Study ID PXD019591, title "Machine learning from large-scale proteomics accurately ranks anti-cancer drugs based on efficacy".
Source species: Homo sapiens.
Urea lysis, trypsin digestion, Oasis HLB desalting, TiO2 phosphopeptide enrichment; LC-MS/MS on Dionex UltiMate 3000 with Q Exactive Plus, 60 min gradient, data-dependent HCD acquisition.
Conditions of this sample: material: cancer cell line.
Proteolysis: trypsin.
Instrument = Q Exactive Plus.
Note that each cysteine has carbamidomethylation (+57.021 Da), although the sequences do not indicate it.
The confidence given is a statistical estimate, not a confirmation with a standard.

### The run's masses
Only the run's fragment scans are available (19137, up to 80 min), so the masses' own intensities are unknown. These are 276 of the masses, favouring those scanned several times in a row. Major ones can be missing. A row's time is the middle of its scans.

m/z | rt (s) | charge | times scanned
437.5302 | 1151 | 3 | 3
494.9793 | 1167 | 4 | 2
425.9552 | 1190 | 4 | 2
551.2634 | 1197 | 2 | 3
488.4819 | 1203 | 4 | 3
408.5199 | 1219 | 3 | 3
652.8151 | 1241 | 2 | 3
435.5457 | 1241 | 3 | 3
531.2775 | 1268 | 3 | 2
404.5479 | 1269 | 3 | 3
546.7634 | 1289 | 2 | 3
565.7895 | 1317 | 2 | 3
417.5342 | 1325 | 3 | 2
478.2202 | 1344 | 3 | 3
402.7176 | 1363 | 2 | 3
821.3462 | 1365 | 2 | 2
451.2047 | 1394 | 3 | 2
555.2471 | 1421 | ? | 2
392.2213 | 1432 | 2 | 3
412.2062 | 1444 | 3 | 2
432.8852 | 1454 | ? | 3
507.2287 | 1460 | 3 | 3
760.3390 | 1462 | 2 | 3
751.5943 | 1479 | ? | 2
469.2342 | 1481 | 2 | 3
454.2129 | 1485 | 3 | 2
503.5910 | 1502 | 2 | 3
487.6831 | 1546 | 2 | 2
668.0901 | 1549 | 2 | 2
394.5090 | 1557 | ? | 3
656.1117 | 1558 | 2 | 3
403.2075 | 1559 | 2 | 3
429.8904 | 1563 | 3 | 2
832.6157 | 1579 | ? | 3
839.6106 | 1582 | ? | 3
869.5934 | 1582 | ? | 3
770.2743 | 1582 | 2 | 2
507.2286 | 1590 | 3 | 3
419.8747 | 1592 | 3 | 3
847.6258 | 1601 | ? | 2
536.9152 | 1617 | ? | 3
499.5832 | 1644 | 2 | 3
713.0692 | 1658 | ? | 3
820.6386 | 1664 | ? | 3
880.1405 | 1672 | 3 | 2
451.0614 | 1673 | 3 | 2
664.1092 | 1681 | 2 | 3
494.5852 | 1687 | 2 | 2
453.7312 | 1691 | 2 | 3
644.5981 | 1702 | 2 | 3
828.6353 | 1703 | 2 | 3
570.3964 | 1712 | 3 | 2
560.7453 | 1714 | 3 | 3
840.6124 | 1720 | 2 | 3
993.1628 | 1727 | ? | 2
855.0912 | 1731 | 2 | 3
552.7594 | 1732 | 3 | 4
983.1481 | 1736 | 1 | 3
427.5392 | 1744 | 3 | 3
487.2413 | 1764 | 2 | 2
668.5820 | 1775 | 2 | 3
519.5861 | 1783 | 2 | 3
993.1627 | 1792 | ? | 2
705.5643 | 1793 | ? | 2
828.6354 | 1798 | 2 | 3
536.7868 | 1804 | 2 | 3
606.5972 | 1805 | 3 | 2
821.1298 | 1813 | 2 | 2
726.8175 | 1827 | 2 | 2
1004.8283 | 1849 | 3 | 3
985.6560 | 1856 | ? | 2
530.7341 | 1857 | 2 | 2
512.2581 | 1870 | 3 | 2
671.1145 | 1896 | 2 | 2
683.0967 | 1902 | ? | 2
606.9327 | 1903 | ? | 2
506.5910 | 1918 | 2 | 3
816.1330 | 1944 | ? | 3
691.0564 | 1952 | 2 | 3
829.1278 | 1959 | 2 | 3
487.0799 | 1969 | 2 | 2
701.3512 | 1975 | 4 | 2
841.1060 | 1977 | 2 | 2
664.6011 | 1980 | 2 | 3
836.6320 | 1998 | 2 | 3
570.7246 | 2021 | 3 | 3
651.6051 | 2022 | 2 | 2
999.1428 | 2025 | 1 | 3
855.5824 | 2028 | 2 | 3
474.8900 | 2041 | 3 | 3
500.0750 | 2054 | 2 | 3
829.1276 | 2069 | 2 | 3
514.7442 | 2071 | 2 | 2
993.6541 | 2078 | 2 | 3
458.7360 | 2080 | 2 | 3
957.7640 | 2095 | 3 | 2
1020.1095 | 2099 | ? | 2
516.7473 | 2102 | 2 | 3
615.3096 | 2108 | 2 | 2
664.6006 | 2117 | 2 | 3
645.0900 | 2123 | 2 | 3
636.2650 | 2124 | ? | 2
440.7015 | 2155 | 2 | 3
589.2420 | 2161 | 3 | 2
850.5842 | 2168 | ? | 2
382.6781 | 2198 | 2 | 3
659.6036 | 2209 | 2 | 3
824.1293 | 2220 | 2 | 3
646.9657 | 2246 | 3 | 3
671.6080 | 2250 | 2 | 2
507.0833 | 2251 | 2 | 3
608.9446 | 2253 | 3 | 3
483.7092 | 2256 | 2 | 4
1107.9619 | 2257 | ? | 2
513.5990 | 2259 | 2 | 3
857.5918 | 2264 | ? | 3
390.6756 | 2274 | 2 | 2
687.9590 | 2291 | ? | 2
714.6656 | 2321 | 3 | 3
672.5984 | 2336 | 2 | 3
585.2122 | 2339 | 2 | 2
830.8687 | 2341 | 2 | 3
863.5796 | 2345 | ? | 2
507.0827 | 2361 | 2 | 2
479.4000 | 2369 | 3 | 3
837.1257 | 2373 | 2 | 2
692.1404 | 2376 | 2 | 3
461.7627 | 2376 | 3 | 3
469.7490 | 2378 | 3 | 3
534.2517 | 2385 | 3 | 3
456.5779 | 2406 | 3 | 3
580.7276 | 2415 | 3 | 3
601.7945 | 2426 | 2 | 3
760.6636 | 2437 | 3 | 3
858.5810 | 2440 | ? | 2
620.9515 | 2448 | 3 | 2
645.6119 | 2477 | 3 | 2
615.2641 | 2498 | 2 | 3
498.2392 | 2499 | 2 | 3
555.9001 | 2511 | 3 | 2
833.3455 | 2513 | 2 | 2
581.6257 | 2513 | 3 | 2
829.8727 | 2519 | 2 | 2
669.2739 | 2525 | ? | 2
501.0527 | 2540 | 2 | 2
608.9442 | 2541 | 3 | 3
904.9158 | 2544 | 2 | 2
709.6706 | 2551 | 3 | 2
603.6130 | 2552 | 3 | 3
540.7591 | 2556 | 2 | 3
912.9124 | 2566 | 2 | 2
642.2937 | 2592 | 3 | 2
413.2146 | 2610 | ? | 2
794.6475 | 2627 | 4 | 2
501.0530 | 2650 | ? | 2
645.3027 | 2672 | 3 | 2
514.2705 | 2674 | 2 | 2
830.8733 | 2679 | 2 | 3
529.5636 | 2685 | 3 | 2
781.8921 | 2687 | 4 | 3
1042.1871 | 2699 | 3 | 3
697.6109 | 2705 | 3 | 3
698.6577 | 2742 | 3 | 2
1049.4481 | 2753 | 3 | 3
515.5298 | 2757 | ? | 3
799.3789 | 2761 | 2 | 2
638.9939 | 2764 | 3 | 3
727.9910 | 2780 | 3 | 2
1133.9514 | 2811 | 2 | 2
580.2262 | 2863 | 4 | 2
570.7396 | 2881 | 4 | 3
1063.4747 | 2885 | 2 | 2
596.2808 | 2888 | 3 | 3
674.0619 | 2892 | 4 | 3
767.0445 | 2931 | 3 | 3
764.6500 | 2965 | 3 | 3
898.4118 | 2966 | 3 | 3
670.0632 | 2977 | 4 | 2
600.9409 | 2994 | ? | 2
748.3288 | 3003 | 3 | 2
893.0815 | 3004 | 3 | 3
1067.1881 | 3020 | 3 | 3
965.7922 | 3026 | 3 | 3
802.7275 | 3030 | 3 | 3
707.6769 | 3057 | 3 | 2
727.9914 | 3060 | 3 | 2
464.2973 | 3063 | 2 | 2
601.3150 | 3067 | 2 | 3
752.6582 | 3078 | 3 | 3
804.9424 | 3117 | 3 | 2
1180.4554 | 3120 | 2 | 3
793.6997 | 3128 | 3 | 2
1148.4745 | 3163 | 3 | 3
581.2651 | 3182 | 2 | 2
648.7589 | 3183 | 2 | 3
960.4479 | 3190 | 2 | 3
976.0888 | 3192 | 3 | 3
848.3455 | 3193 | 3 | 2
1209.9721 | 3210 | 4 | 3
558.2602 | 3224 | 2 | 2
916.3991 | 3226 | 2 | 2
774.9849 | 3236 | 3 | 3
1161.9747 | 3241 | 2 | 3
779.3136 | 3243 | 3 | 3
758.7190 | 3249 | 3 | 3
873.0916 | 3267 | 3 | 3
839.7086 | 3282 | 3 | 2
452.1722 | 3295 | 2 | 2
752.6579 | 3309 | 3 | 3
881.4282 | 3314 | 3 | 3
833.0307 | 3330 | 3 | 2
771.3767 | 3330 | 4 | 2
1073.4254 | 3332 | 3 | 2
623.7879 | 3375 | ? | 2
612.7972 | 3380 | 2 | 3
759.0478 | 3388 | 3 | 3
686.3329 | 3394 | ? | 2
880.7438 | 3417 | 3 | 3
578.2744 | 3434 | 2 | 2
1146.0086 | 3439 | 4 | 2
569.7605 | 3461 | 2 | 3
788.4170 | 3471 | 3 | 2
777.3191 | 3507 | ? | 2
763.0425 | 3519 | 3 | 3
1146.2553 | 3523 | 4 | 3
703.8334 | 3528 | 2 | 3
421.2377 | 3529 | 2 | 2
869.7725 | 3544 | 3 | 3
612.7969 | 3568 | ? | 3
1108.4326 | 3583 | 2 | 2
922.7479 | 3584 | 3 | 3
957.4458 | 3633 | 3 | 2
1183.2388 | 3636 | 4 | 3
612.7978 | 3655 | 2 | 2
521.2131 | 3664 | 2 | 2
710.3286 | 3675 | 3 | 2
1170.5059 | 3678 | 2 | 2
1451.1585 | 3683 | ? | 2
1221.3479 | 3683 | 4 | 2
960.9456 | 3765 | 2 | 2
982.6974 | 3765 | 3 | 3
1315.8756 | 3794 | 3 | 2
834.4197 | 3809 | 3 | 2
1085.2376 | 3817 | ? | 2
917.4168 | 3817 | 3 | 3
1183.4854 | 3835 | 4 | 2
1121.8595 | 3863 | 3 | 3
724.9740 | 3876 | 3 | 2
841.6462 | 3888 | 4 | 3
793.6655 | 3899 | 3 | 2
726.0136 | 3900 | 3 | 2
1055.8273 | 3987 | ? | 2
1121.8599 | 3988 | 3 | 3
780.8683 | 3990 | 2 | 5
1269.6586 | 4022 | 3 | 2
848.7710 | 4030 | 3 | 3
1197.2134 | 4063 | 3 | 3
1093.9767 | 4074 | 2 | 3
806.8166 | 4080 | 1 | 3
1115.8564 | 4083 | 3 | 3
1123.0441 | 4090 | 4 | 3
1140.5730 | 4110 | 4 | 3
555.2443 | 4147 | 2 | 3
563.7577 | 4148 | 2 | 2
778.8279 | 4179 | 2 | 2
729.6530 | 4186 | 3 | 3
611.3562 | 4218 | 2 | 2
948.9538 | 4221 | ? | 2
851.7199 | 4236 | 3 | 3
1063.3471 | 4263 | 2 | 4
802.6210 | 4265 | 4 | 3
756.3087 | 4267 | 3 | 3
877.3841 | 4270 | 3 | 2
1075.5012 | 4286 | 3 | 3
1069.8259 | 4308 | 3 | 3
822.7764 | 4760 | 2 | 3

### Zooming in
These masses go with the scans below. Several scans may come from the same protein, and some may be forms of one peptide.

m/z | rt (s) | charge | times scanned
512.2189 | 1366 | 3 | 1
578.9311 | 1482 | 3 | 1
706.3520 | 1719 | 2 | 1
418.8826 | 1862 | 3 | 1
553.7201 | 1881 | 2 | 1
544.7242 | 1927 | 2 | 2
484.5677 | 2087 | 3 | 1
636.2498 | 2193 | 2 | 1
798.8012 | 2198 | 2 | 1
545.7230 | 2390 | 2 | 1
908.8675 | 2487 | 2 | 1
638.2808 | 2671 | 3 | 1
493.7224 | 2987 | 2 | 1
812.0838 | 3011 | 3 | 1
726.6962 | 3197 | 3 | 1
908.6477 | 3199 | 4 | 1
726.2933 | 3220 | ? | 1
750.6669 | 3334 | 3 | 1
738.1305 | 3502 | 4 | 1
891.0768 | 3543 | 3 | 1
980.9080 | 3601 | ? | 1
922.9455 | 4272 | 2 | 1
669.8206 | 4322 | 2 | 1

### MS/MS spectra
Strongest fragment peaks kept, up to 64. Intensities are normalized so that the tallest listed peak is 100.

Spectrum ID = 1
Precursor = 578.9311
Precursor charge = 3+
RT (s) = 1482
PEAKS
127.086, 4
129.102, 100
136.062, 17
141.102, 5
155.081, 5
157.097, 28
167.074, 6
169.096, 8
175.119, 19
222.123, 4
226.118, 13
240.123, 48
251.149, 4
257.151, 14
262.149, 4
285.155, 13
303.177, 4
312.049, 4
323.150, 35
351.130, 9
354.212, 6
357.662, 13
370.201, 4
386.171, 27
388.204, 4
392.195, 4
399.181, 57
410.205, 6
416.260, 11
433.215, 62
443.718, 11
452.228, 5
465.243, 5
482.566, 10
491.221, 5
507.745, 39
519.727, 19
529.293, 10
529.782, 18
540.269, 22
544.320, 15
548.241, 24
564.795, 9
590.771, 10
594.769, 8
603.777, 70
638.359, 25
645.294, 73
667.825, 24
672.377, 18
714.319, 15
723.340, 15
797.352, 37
Fragment ions: 175.119 y1, 262.149 y2, 433.215 y4, 548.241 y5, 645.294 y6, 323.150 y6++, 157.097 b2, 285.155 b3, 638.359 b7, 714.319 y7-H3PO4, 357.662 y7-H3PO4++, 129.102 a2, 226.118 int PAG, 354.212 int QKP, 410.205 int PAGPS
Putative peptide: GVQKPAGPSTS[+79.9663]PDGNSR
Chance of being right: 95%
Not ruled out: none close

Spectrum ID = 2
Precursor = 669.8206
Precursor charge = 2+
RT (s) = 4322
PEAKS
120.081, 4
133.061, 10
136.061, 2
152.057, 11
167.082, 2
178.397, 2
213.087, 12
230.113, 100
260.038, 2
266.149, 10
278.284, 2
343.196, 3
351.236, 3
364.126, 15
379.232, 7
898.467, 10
Fragment ions: 133.061 y1, 230.113 y2, 343.196 y3, 364.126 b3, 213.087 y2-NH3, 167.082 b2-H3PO4, 266.149 b3-H3PO4, 379.232 b4-H3PO4, 898.467 b9-H3PO4, 120.081 immonium F
Putative peptide: S[+79.9663]PVIGSEVFLPN
Chance of being right: 99%
Not ruled out: none close

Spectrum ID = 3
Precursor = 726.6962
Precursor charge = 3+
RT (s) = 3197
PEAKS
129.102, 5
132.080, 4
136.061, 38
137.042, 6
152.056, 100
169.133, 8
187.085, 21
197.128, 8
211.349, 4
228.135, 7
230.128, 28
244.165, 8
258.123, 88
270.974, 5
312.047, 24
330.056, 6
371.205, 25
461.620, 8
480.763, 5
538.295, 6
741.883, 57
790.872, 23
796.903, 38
Fragment ions: 244.165 y2, 790.872 y15++, 258.123 b2, 371.205 b3, 129.102 y1-H2O, 538.295 y6-H3PO4, 741.883 y15-H3PO4++, 230.128 a2, 169.133 int PV-CO, 197.128 int PV, 228.135 int VQ
Putative peptide: AWIVQPVSGAVYDRPGAS[+79.9663]PK
Chance of being right: 85%
Not ruled out: AWIVQPVS[+79.9663]GAVYDRPGASPK [5%]

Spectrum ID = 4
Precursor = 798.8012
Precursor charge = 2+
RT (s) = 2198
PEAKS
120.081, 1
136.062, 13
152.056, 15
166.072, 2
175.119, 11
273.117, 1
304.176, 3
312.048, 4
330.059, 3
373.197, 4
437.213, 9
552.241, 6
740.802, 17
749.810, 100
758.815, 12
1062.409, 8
Fragment ions: 175.119 y1, 437.213 y3, 552.241 y4, 304.176 b2, 273.117 y2-NH3, 373.197 b3-H3PO4, 1062.409 b10-H3PO4, 749.810 parent-H3PO4++, 120.081 immonium F
Putative peptide: RFS[+79.9663]SGGEEDDFDR
Chance of being right: 75%
Not ruled out: RFSS[+79.9663]GGEEDDFDR [15%]

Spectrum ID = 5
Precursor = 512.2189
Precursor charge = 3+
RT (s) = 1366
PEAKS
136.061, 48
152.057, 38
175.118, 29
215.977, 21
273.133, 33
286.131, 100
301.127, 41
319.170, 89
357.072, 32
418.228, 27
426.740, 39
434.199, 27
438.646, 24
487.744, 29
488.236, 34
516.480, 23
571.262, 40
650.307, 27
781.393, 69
Fragment ions: 175.118 y1, 319.170 y3, 434.199 y4, 571.262 y5, 286.131 y5++, 781.393 y7, 301.127 b2, 650.307 y12-H3PO4++, 273.133 a2
Putative peptide: HYGSQT[+79.9663]PLHDGSR
Chance of being right: 80%
Not ruled out: HYGS[+79.9663]QTPLHDGSR [20%]

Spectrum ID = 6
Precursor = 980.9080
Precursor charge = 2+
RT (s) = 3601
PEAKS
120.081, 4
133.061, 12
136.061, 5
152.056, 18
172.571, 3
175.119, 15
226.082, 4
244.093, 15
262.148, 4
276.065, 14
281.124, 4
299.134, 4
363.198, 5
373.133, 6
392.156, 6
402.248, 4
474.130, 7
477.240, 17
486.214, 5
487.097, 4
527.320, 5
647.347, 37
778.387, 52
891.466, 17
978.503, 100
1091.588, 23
Fragment ions: 175.119 y1, 262.148 y2, 363.198 y3, 477.240 y4, 647.347 y6, 778.387 y7, 891.466 y8, 978.503 y9, 1091.588 y10, 276.065 b2, 474.130 b4-H3PO4, 281.124 int PNS-H2O, 299.134 int PNS
Putative peptide: DCES[+79.9663]PNSISIMGLNTSR
Chance of being right: 95%
Not ruled out: none close

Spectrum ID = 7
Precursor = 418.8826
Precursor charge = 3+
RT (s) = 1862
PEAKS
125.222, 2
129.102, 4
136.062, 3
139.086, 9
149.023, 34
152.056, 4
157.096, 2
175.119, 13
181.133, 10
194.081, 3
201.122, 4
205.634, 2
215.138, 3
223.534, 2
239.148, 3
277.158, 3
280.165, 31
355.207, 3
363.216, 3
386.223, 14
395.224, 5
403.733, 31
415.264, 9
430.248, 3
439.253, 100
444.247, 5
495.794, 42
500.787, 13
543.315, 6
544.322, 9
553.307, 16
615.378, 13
Fragment ions: 175.119 y1, 553.307 y5, 277.158 y5++, 355.207 y6++, 403.733 y7++, 439.253 y8++, 495.794 y9++, 544.322 y10++, 363.216 y10+++, 395.224 y7-NH3++, 430.248 y8-H2O++, 280.165 b3-H3PO4, 386.223 parent-H3PO4+++
Putative peptide: S[+79.9663]PLAPRPPPSR
Chance of being right: 99%
Not ruled out: none close

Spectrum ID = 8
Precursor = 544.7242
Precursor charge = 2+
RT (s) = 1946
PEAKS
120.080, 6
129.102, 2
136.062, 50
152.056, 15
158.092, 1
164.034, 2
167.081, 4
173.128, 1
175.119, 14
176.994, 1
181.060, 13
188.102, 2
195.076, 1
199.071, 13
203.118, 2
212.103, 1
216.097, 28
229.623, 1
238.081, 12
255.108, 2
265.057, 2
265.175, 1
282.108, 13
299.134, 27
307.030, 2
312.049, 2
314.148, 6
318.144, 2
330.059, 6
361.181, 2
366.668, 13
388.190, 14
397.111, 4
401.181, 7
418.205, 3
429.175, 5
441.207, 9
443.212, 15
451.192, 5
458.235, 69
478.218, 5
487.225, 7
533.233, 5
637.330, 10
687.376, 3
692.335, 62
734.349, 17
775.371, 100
Fragment ions: 175.119 y1, 361.181 y3, 458.235 y4, 229.623 y4++, 692.335 y6, 216.097 b2, 397.111 b3, 158.092 y1-NH3, 441.207 y4-NH3, 775.371 y7-H3PO4, 388.190 y7-H3PO4++, 199.071 b2-NH3, 299.134 b3-H3PO4, 533.233 b5-H3PO4, 188.102 a2, 120.080 immonium F
Putative peptide: SQT[+79.9663]FSPGER
Chance of being right: 99%
Not ruled out: none close

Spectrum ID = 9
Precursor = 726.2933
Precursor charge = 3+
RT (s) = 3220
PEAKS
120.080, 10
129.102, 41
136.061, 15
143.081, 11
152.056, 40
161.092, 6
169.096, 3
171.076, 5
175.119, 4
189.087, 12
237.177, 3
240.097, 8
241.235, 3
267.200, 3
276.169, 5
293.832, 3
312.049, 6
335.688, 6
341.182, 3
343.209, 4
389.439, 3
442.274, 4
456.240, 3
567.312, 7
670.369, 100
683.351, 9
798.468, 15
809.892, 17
Fragment ions: 175.119 y1, 343.209 y3, 442.274 y4, 670.369 y6, 335.688 y6++, 798.468 y7, 567.312 y10++, 683.351 y12++, 189.087 b2, 171.076 b2-H2O, 161.092 a2, 169.096 int AP, 276.169 int FK, 120.080 immonium F
Putative peptide: STSS[+79.9663]S[+79.9663]SDTMSTFKPMVAPR
Chance of being right: 15%
Not ruled out: STSS[+79.9663]SS[+79.9663]DTMSTFKPMVAPR [10%]; STSSS[+79.9663]S[+79.9663]DTMSTFKPMVAPR [10%]; STS[+79.9663]SS[+79.9663]SDTMSTFKPMVAPR [10%]; none of these [55%]

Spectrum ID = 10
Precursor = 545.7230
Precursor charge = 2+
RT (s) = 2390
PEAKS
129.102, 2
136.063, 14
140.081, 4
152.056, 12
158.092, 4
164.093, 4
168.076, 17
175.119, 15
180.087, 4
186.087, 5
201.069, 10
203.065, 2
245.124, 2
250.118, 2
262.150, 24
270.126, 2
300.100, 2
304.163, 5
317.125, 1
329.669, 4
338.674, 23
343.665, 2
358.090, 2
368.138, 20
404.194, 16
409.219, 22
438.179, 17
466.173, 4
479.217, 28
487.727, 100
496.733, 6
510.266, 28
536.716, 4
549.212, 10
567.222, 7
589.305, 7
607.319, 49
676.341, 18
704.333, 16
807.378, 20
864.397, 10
Fragment ions: 175.119 y1, 262.150 y2, 409.219 y3, 510.266 y4, 607.319 y5, 304.163 y5++, 186.087 b2, 317.125 b3, 245.124 y2-NH3, 589.305 y5-H2O, 676.341 y6-H3PO4, 338.674 y6-H3PO4++, 807.378 y7-H3PO4, 404.194 y7-H3PO4++, 864.397 y8-H3PO4, 168.076 b2-H2O, 300.100 b3-NH3, 158.092 a2, 496.733 parent-H3PO4++, 536.716 parent-H2O++
Putative peptide: QGMS[+79.9663]PTFSR
Chance of being right: 99%
Not ruled out: none close

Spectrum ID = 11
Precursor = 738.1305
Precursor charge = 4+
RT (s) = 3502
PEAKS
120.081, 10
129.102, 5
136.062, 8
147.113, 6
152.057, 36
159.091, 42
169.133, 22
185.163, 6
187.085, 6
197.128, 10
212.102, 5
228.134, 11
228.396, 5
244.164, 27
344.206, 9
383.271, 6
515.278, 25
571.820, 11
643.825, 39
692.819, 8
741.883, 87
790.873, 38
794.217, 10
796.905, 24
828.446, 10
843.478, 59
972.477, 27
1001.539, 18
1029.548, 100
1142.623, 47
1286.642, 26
Relative to scan 3, this peptide measures about 771.43 Da heavier. Recurring here: scan 3's y2 and y15++. Moved by the same mass: scan 3's b2 to 1029.548 (b8 here), b3 to 1142.623 (b9 here).
Fragment ions: 147.113 y1, 244.164 y2, 692.819 y13++, 790.873 y15++, 383.271 b3, 843.478 b7, 1029.548 b8, 515.278 b8++, 1142.623 b9, 571.820 b9++, 129.102 y1-H2O, 972.477 y9-H3PO4, 1286.642 y13-H3PO4, 643.825 y13-H3PO4++, 741.883 y15-H3PO4++, 169.133 int PV-CO, 197.128 int PV, 228.134 int VQ, 159.091 immonium W
Putative peptide: LIRPEYAWIVQPVSGAVYDRPGAS[+79.9663]PK
Chance of being right: 90%
Not ruled out: none close

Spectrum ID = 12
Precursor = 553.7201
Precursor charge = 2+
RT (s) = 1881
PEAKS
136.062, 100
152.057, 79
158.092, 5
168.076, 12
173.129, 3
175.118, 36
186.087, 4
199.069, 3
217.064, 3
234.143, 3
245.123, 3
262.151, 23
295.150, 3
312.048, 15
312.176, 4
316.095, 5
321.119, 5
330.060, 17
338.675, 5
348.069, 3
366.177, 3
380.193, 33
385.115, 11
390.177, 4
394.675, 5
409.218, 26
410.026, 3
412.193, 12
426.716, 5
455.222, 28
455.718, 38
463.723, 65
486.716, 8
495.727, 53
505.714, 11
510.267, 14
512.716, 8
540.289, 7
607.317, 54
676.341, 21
Relative to scan 10, this peptide measures about 15.99 Da heavier. Recurring here: that scan's b2, y1, y2, y3, y4 and y5.
Fragment ions: 175.118 y1, 262.151 y2, 409.218 y3, 510.267 y4, 607.317 y5, 186.087 b2, 245.123 y2-NH3, 676.341 y6-H3PO4, 338.675 y6-H3PO4++, 412.193 y7-H3PO4++, 168.076 b2-H2O, 316.095 b3-NH3, 158.092 a2
Putative peptide: QGM[+15.9949]S[+79.9663]PTFSR
Chance of being right: 99%
Not ruled out: none close

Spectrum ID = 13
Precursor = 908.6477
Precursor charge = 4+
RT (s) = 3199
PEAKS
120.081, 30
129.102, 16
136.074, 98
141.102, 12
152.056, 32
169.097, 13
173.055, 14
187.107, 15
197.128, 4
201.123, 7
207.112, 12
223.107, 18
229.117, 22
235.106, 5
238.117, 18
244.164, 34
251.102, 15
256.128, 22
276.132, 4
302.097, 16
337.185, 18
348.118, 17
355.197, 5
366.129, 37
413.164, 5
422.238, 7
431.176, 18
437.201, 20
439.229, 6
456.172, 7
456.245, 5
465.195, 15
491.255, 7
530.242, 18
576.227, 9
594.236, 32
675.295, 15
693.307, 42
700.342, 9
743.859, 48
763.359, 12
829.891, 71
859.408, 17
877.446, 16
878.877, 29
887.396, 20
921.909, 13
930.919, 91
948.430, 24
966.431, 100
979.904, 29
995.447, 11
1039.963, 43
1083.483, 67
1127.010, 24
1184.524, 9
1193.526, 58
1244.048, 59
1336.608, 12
Fragment ions: 422.238 y3, 878.877 y15++, 979.904 y17++, 251.102 b2, 366.129 b3, 465.195 b4, 594.236 b5, 693.307 b6, 948.430 b9, 129.102 y1-H2O, 491.255 y4-H2O, 700.342 y12-H3PO4++, 743.859 y13-H3PO4++, 829.891 y15-H3PO4++, 887.396 y16-H3PO4++, 930.919 y17-H3PO4++, 966.431 y18-H3PO4++, 1039.963 y19-H3PO4++, 1083.483 y20-H3PO4++, 1193.526 y22-H3PO4++, 1244.048 y23-H3PO4++, 348.118 b3-H2O, 576.227 b5-H2O, 675.295 b6-H2O, 223.107 a2, 437.201 a4, 141.102 int PA-CO, 169.097 int PA, 173.055 int DG, 187.107 int SV, 197.128 int VP, 201.123 int VT, 207.112 int SF-CO, 229.117 int VE, 235.106 int SF, 238.117 int PAS-H2O, 256.128 int PAS, 276.132 int FQ, 355.197 int VPAS, 431.176 int SDVE, 456.245 int PASVT, 120.081 immonium F, 136.074 immonium Y
Putative peptide: YSDVEVPASVTGYSFASDGDSGTCS[+79.9663]PLRHSFQK
Chance of being right: 45%
Not ruled out: YSDVEVPASVTGYSFASDGDSGTCSPLRHS[+79.9663]FQK [35%]; YSDVEVPASVTGYSFASDGDSGT[+79.9663]CSPLRHSFQK [10%]

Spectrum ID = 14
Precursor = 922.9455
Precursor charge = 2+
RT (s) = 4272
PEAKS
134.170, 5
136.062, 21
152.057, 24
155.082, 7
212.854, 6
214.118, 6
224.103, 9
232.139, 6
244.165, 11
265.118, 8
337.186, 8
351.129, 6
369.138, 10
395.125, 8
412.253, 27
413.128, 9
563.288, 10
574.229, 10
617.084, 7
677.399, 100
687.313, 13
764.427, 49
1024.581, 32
Fragment ions: 244.165 y2, 412.253 y4, 677.399 y7, 764.427 y8, 1024.581 y10, 369.138 b4-H3PO4, 155.082 int PG, 337.186 int PAPA
Putative peptide: [-17.0265]-QSST[+79.9663]PGSLFLSPPAPAPK
Chance of being right: 60%
Not ruled out: [-17.0265]-QSS[+79.9663]TPGSLFLSPPAPAPK [15%]; [-17.0265]-QSSTPGS[+79.9663]LFLSPPAPAPK [10%]; [-17.0265]-QS[+79.9663]STPGSLFLSPPAPAPK [5%]

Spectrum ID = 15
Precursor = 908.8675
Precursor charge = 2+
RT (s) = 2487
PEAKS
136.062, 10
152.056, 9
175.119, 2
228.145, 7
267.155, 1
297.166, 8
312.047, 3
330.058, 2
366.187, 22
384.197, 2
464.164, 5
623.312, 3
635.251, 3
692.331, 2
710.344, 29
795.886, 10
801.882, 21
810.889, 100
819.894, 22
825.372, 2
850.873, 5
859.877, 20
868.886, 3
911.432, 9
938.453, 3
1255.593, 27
Fragment ions: 175.119 y1, 623.312 y5, 710.344 y6, 825.372 y7, 938.453 y8, 1255.593 y11, 228.145 b2, 692.331 y6-H2O, 297.166 b3-H3PO4, 464.164 b4-H3PO4, 859.877 parent-H3PO4++
Putative peptide: RAS[+79.9663]S[+79.9663]PGYIDSPTYSR
Chance of being right: 98%
Not ruled out: none close

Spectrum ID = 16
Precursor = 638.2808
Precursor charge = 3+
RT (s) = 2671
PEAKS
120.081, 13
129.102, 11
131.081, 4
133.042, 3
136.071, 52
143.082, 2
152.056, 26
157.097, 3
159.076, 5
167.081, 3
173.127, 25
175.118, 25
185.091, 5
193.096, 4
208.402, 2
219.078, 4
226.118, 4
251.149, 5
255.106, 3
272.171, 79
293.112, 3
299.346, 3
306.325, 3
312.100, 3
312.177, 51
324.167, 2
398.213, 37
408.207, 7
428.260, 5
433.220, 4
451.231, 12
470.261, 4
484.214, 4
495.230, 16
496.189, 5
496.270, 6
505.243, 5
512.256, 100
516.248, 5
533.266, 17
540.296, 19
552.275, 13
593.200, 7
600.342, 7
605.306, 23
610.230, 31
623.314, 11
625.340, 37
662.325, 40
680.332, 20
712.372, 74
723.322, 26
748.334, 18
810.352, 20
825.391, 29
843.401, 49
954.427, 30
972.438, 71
Fragment ions: 175.118 y1, 272.171 y2, 496.189 y4, 610.230 y5, 723.322 y6, 810.352 y7, 451.231 b4, 226.118 b4++, 552.275 b5, 623.314 b6, 680.332 b7, 843.401 b8, 972.438 b9, 398.213 y4-H3PO4, 512.256 y5-H3PO4, 593.200 y5-NH3, 625.340 y6-H3PO4, 712.372 y7-H3PO4, 433.220 b4-H2O, 605.306 b6-H2O, 662.325 b7-H2O, 825.391 b8-H2O, 954.427 b9-H2O, 219.078 int MS, 251.149 int LH, 293.112 int YE
Putative peptide: EALHTAGYEMSLNGS[+79.9663]PR
Chance of being right: 99%
Not ruled out: none close

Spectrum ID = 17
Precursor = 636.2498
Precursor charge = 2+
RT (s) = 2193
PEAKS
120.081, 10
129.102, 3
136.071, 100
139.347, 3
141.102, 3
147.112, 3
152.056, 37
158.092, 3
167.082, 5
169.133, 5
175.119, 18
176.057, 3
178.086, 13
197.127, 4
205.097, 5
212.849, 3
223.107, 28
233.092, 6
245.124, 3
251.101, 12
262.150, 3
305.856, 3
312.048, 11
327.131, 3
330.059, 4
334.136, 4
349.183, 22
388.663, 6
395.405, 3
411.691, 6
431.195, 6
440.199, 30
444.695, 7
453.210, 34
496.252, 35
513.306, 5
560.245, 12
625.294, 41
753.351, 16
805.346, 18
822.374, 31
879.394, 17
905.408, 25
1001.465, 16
Fragment ions: 175.119 y1, 262.150 y2, 349.183 y3, 496.252 y4, 625.294 y5, 753.351 y6, 251.101 b2, 158.092 y1-NH3, 245.124 y2-NH3, 822.374 y7-H3PO4, 411.691 y7-H3PO4++, 233.092 b2-H2O, 334.136 b3-H2O, 223.107 a2, 120.081 immonium F
Putative peptide: YSTS[+79.9663]QEFSSR
Chance of being right: 95%
Not ruled out: none close

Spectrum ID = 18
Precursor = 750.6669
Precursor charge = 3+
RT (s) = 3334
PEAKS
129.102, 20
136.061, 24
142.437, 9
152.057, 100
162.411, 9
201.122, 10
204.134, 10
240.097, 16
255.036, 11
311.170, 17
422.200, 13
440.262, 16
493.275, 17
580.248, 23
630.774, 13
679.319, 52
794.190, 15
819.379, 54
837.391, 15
Fragment ions: 204.134 y2, 240.097 y4++, 679.319 b5, 837.391 b7, 129.102 y1-H2O, 819.379 b7-H2O
Putative peptide: HM[+15.9949]RTHTGEKPYECKDCGK
Chance of being right: 50%
Not ruled out: none of these [50%]

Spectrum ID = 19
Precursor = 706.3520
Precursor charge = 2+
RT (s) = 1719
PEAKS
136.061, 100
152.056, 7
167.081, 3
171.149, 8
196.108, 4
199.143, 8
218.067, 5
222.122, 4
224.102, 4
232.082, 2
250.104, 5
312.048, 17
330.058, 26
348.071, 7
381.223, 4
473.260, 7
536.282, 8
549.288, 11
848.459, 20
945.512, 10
Fragment ions: 381.223 y3, 848.459 y8, 945.512 y9, 473.260 y9++, 199.143 b2, 536.282 y5-NH3, 171.149 a2
Putative peptide: VVTS[+79.9663]PPPTTAPHK
Chance of being right: 65%
Not ruled out: VVT[+79.9663]SPPPTTAPHK [20%]; none of these [15%]

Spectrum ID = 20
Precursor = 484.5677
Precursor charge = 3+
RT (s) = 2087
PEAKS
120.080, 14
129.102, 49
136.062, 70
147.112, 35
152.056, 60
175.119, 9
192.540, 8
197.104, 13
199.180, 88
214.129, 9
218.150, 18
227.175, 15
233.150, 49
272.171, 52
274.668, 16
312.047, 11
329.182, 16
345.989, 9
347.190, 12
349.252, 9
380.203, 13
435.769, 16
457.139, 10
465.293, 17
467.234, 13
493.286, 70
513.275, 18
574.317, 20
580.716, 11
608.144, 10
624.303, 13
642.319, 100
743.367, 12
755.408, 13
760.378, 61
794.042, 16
Fragment ions: 147.112 y1, 218.150 y2, 347.190 y3, 574.317 y5, 760.378 y7, 214.129 b2, 129.102 y1-H2O, 329.182 y3-H2O, 197.104 b2-NH3, 380.203 b4-H3PO4, 493.286 b5-H3PO4
Putative peptide: GRPS[+79.9663]LTGENLEAK
Chance of being right: 98%
Not ruled out: none close

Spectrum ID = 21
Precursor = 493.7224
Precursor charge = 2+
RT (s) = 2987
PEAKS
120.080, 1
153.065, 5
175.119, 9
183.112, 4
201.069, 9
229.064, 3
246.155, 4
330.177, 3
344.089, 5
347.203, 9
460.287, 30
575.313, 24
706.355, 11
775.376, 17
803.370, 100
Fragment ions: 175.119 y1, 246.155 y2, 347.203 y3, 460.287 y4, 575.313 y5, 706.355 y6, 330.177 y3-NH3, 775.376 y7-H3PO4, 183.112 b2-H3PO4
Putative peptide: LS[+79.9663]MDLTAR
Chance of being right: 99%
Not ruled out: none close

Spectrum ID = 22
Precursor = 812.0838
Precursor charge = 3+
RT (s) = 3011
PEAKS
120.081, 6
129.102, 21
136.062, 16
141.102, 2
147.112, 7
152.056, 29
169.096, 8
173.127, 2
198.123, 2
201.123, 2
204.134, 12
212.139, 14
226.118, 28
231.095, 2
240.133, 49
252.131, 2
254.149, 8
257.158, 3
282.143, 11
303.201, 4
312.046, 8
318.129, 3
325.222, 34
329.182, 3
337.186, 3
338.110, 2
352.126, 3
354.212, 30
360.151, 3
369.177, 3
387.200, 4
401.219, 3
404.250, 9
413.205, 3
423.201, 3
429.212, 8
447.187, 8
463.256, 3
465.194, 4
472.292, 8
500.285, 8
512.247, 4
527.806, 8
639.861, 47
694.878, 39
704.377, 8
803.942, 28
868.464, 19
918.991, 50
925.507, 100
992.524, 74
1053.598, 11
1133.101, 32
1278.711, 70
Fragment ions: 147.112 y1, 204.134 y2, 303.201 y3, 404.250 y4, 925.507 y11, 463.256 y11++, 1053.598 y12, 1278.711 y14, 639.861 y14++, 803.942 y17++, 868.464 y18++, 918.991 y19++, 992.524 y20++, 338.110 b3, 129.102 y1-H2O, 329.182 y8-NH3++, 694.878 y15-H2O++, 169.096 b2-H3PO4, 240.133 b3-H3PO4, 500.285 b5-H3PO4, 173.127 int SI-CO, 198.123 int QP-CO, 201.123 int SI, 226.118 int QP, 231.095 int TE, 252.131 int PGP, 257.158 int QK, 318.129 int TES, 352.126 int S[+79.9663]AI, 354.212 int PQK, 465.194 int FTES, 120.081 immonium F
Putative peptide: VS[+79.9663]AIFTESIQPQKPGPGAAATVGK
Chance of being right: 99%
Not ruled out: none close

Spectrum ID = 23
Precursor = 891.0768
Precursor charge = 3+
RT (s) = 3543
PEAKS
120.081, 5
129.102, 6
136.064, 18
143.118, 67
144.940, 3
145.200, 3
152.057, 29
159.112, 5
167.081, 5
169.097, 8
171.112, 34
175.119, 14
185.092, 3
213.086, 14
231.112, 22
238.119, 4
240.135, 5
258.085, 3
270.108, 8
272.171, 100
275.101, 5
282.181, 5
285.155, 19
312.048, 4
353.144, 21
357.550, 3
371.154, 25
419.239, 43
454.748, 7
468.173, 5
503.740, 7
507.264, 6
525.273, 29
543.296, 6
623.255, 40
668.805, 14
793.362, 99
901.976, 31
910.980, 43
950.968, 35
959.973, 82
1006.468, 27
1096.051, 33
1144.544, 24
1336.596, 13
Fragment ions: 175.119 y1, 272.171 y2, 623.255 y5, 1006.468 y9, 503.740 y9++, 171.112 b2, 285.155 b3, 525.273 y5-H3PO4, 454.748 y9-H3PO4++, 1336.596 y13-H3PO4, 668.805 y13-H3PO4++, 959.973 y19-H3PO4++, 143.118 a2, 167.081 int PS-H2O, 169.097 int PA, 185.092 int PS, 213.086 int PD, 270.108 int PDG, 282.181 int PAL, 371.154 int PDGT, 120.081 immonium F
Putative peptide: GLNPDGTPALSTLGGFS[+79.9663]PASKPSS[+79.9663]PR
Chance of being right: 85%
Not ruled out: GLNPDGTPALSTLGGFS[+79.9663]PASKPS[+79.9663]SPR [5%]

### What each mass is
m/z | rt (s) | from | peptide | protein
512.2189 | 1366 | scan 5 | HYGSQT[+79.9663]PLHDGSR (site uncertain) | SUPT5H
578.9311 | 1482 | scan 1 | GVQKPAGPSTS[+79.9663]PDGNSR | PRAG1
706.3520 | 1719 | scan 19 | VVTS[+79.9663]PPPTTAPHK (site uncertain) | ADD1
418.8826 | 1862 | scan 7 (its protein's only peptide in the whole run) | S[+79.9663]PLAPRPPPSR | KMT2B (rests on one peptide)
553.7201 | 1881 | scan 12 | QGM[+15.9949]S[+79.9663]PTFSR | ABLIM3
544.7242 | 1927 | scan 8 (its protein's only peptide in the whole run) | SQT[+79.9663]FSPGER | WWC2 (rests on one peptide)
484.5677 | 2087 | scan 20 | GRPS[+79.9663]LTGENLEAK | KIAA1671
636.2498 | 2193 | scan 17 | YSTS[+79.9663]QEFSSR | FAM171A1
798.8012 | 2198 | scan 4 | RFS[+79.9663]SGGEEDDFDR (site uncertain) | ABLIM3
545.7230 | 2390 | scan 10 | QGMS[+79.9663]PTFSR | ABLIM3
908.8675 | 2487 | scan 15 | RAS[+79.9663]S[+79.9663]PGYIDSPTYSR | ABLIM3
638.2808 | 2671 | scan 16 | EALHTAGYEMSLNGS[+79.9663]PR | ABLIM3
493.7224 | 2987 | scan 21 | LS[+79.9663]MDLTAR | KIAA1671
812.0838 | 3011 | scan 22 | VS[+79.9663]AIFTESIQPQKPGPGAAATVGK | KIAA1671
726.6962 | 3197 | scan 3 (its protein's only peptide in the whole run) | AWIVQPVSGAVYDRPGAS[+79.9663]PK (site uncertain) | NUP160 (rests on one peptide)
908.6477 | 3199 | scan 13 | YSDVEVPASVTGYSFASDGDSGTCS[+79.9663]PLRHSFQK (site uncertain) | ADD1
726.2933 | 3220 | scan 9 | STSS[+79.9663]S[+79.9663]SDTMSTFKPMVAPR (only a guess) | SRGAP1, if the peptide is right
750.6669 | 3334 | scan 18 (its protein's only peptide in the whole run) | HM[+15.9949]RTHTGEKPYECKDCGK (only a guess) | ZNF778, if the peptide is right (rests on one peptide)
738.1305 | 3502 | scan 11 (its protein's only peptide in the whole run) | LIRPEYAWIVQPVSGAVYDRPGAS[+79.9663]PK | NUP160 (rests on one peptide)
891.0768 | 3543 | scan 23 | GLNPDGTPALSTLGGFS[+79.9663]PASKPSS[+79.9663]PR (site uncertain) | CCNL1
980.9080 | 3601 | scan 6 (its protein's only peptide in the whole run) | DCES[+79.9663]PNSISIMGLNTSR | MAGEE1 (rests on one peptide)
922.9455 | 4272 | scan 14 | [-17.0265]-QSST[+79.9663]PGSLFLSPPAPAPK (site uncertain) | WNK1
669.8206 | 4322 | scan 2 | S[+79.9663]PVIGSEVFLPN | PML

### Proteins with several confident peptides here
- Scans 3 and 11: 2 peptides of Nuclear pore complex protein Nup160 (NUP160, Q12769). These scans cover residues 1134-1159 of its 1436 residues.
- Scans 4, 10, 12, 15 and 16: 4 peptides of Actin-binding LIM protein 3 (ABLIM3, O94929). These scans cover residues 370-393, 501-513 and 553-569 of its 683 residues.
- Scans 13 and 19: 2 peptides of Alpha-adducin (ADD1, P35611). These scans cover residues 9-21 and 407-439 of its 737 residues.
- Scans 20, 21 and 22: 3 peptides of Uncharacterized protein KIAA1671 (KIAA1671, Q9BY89). These scans cover residues 243-266, 283-290 and 1438-1450 of its 1806 residues.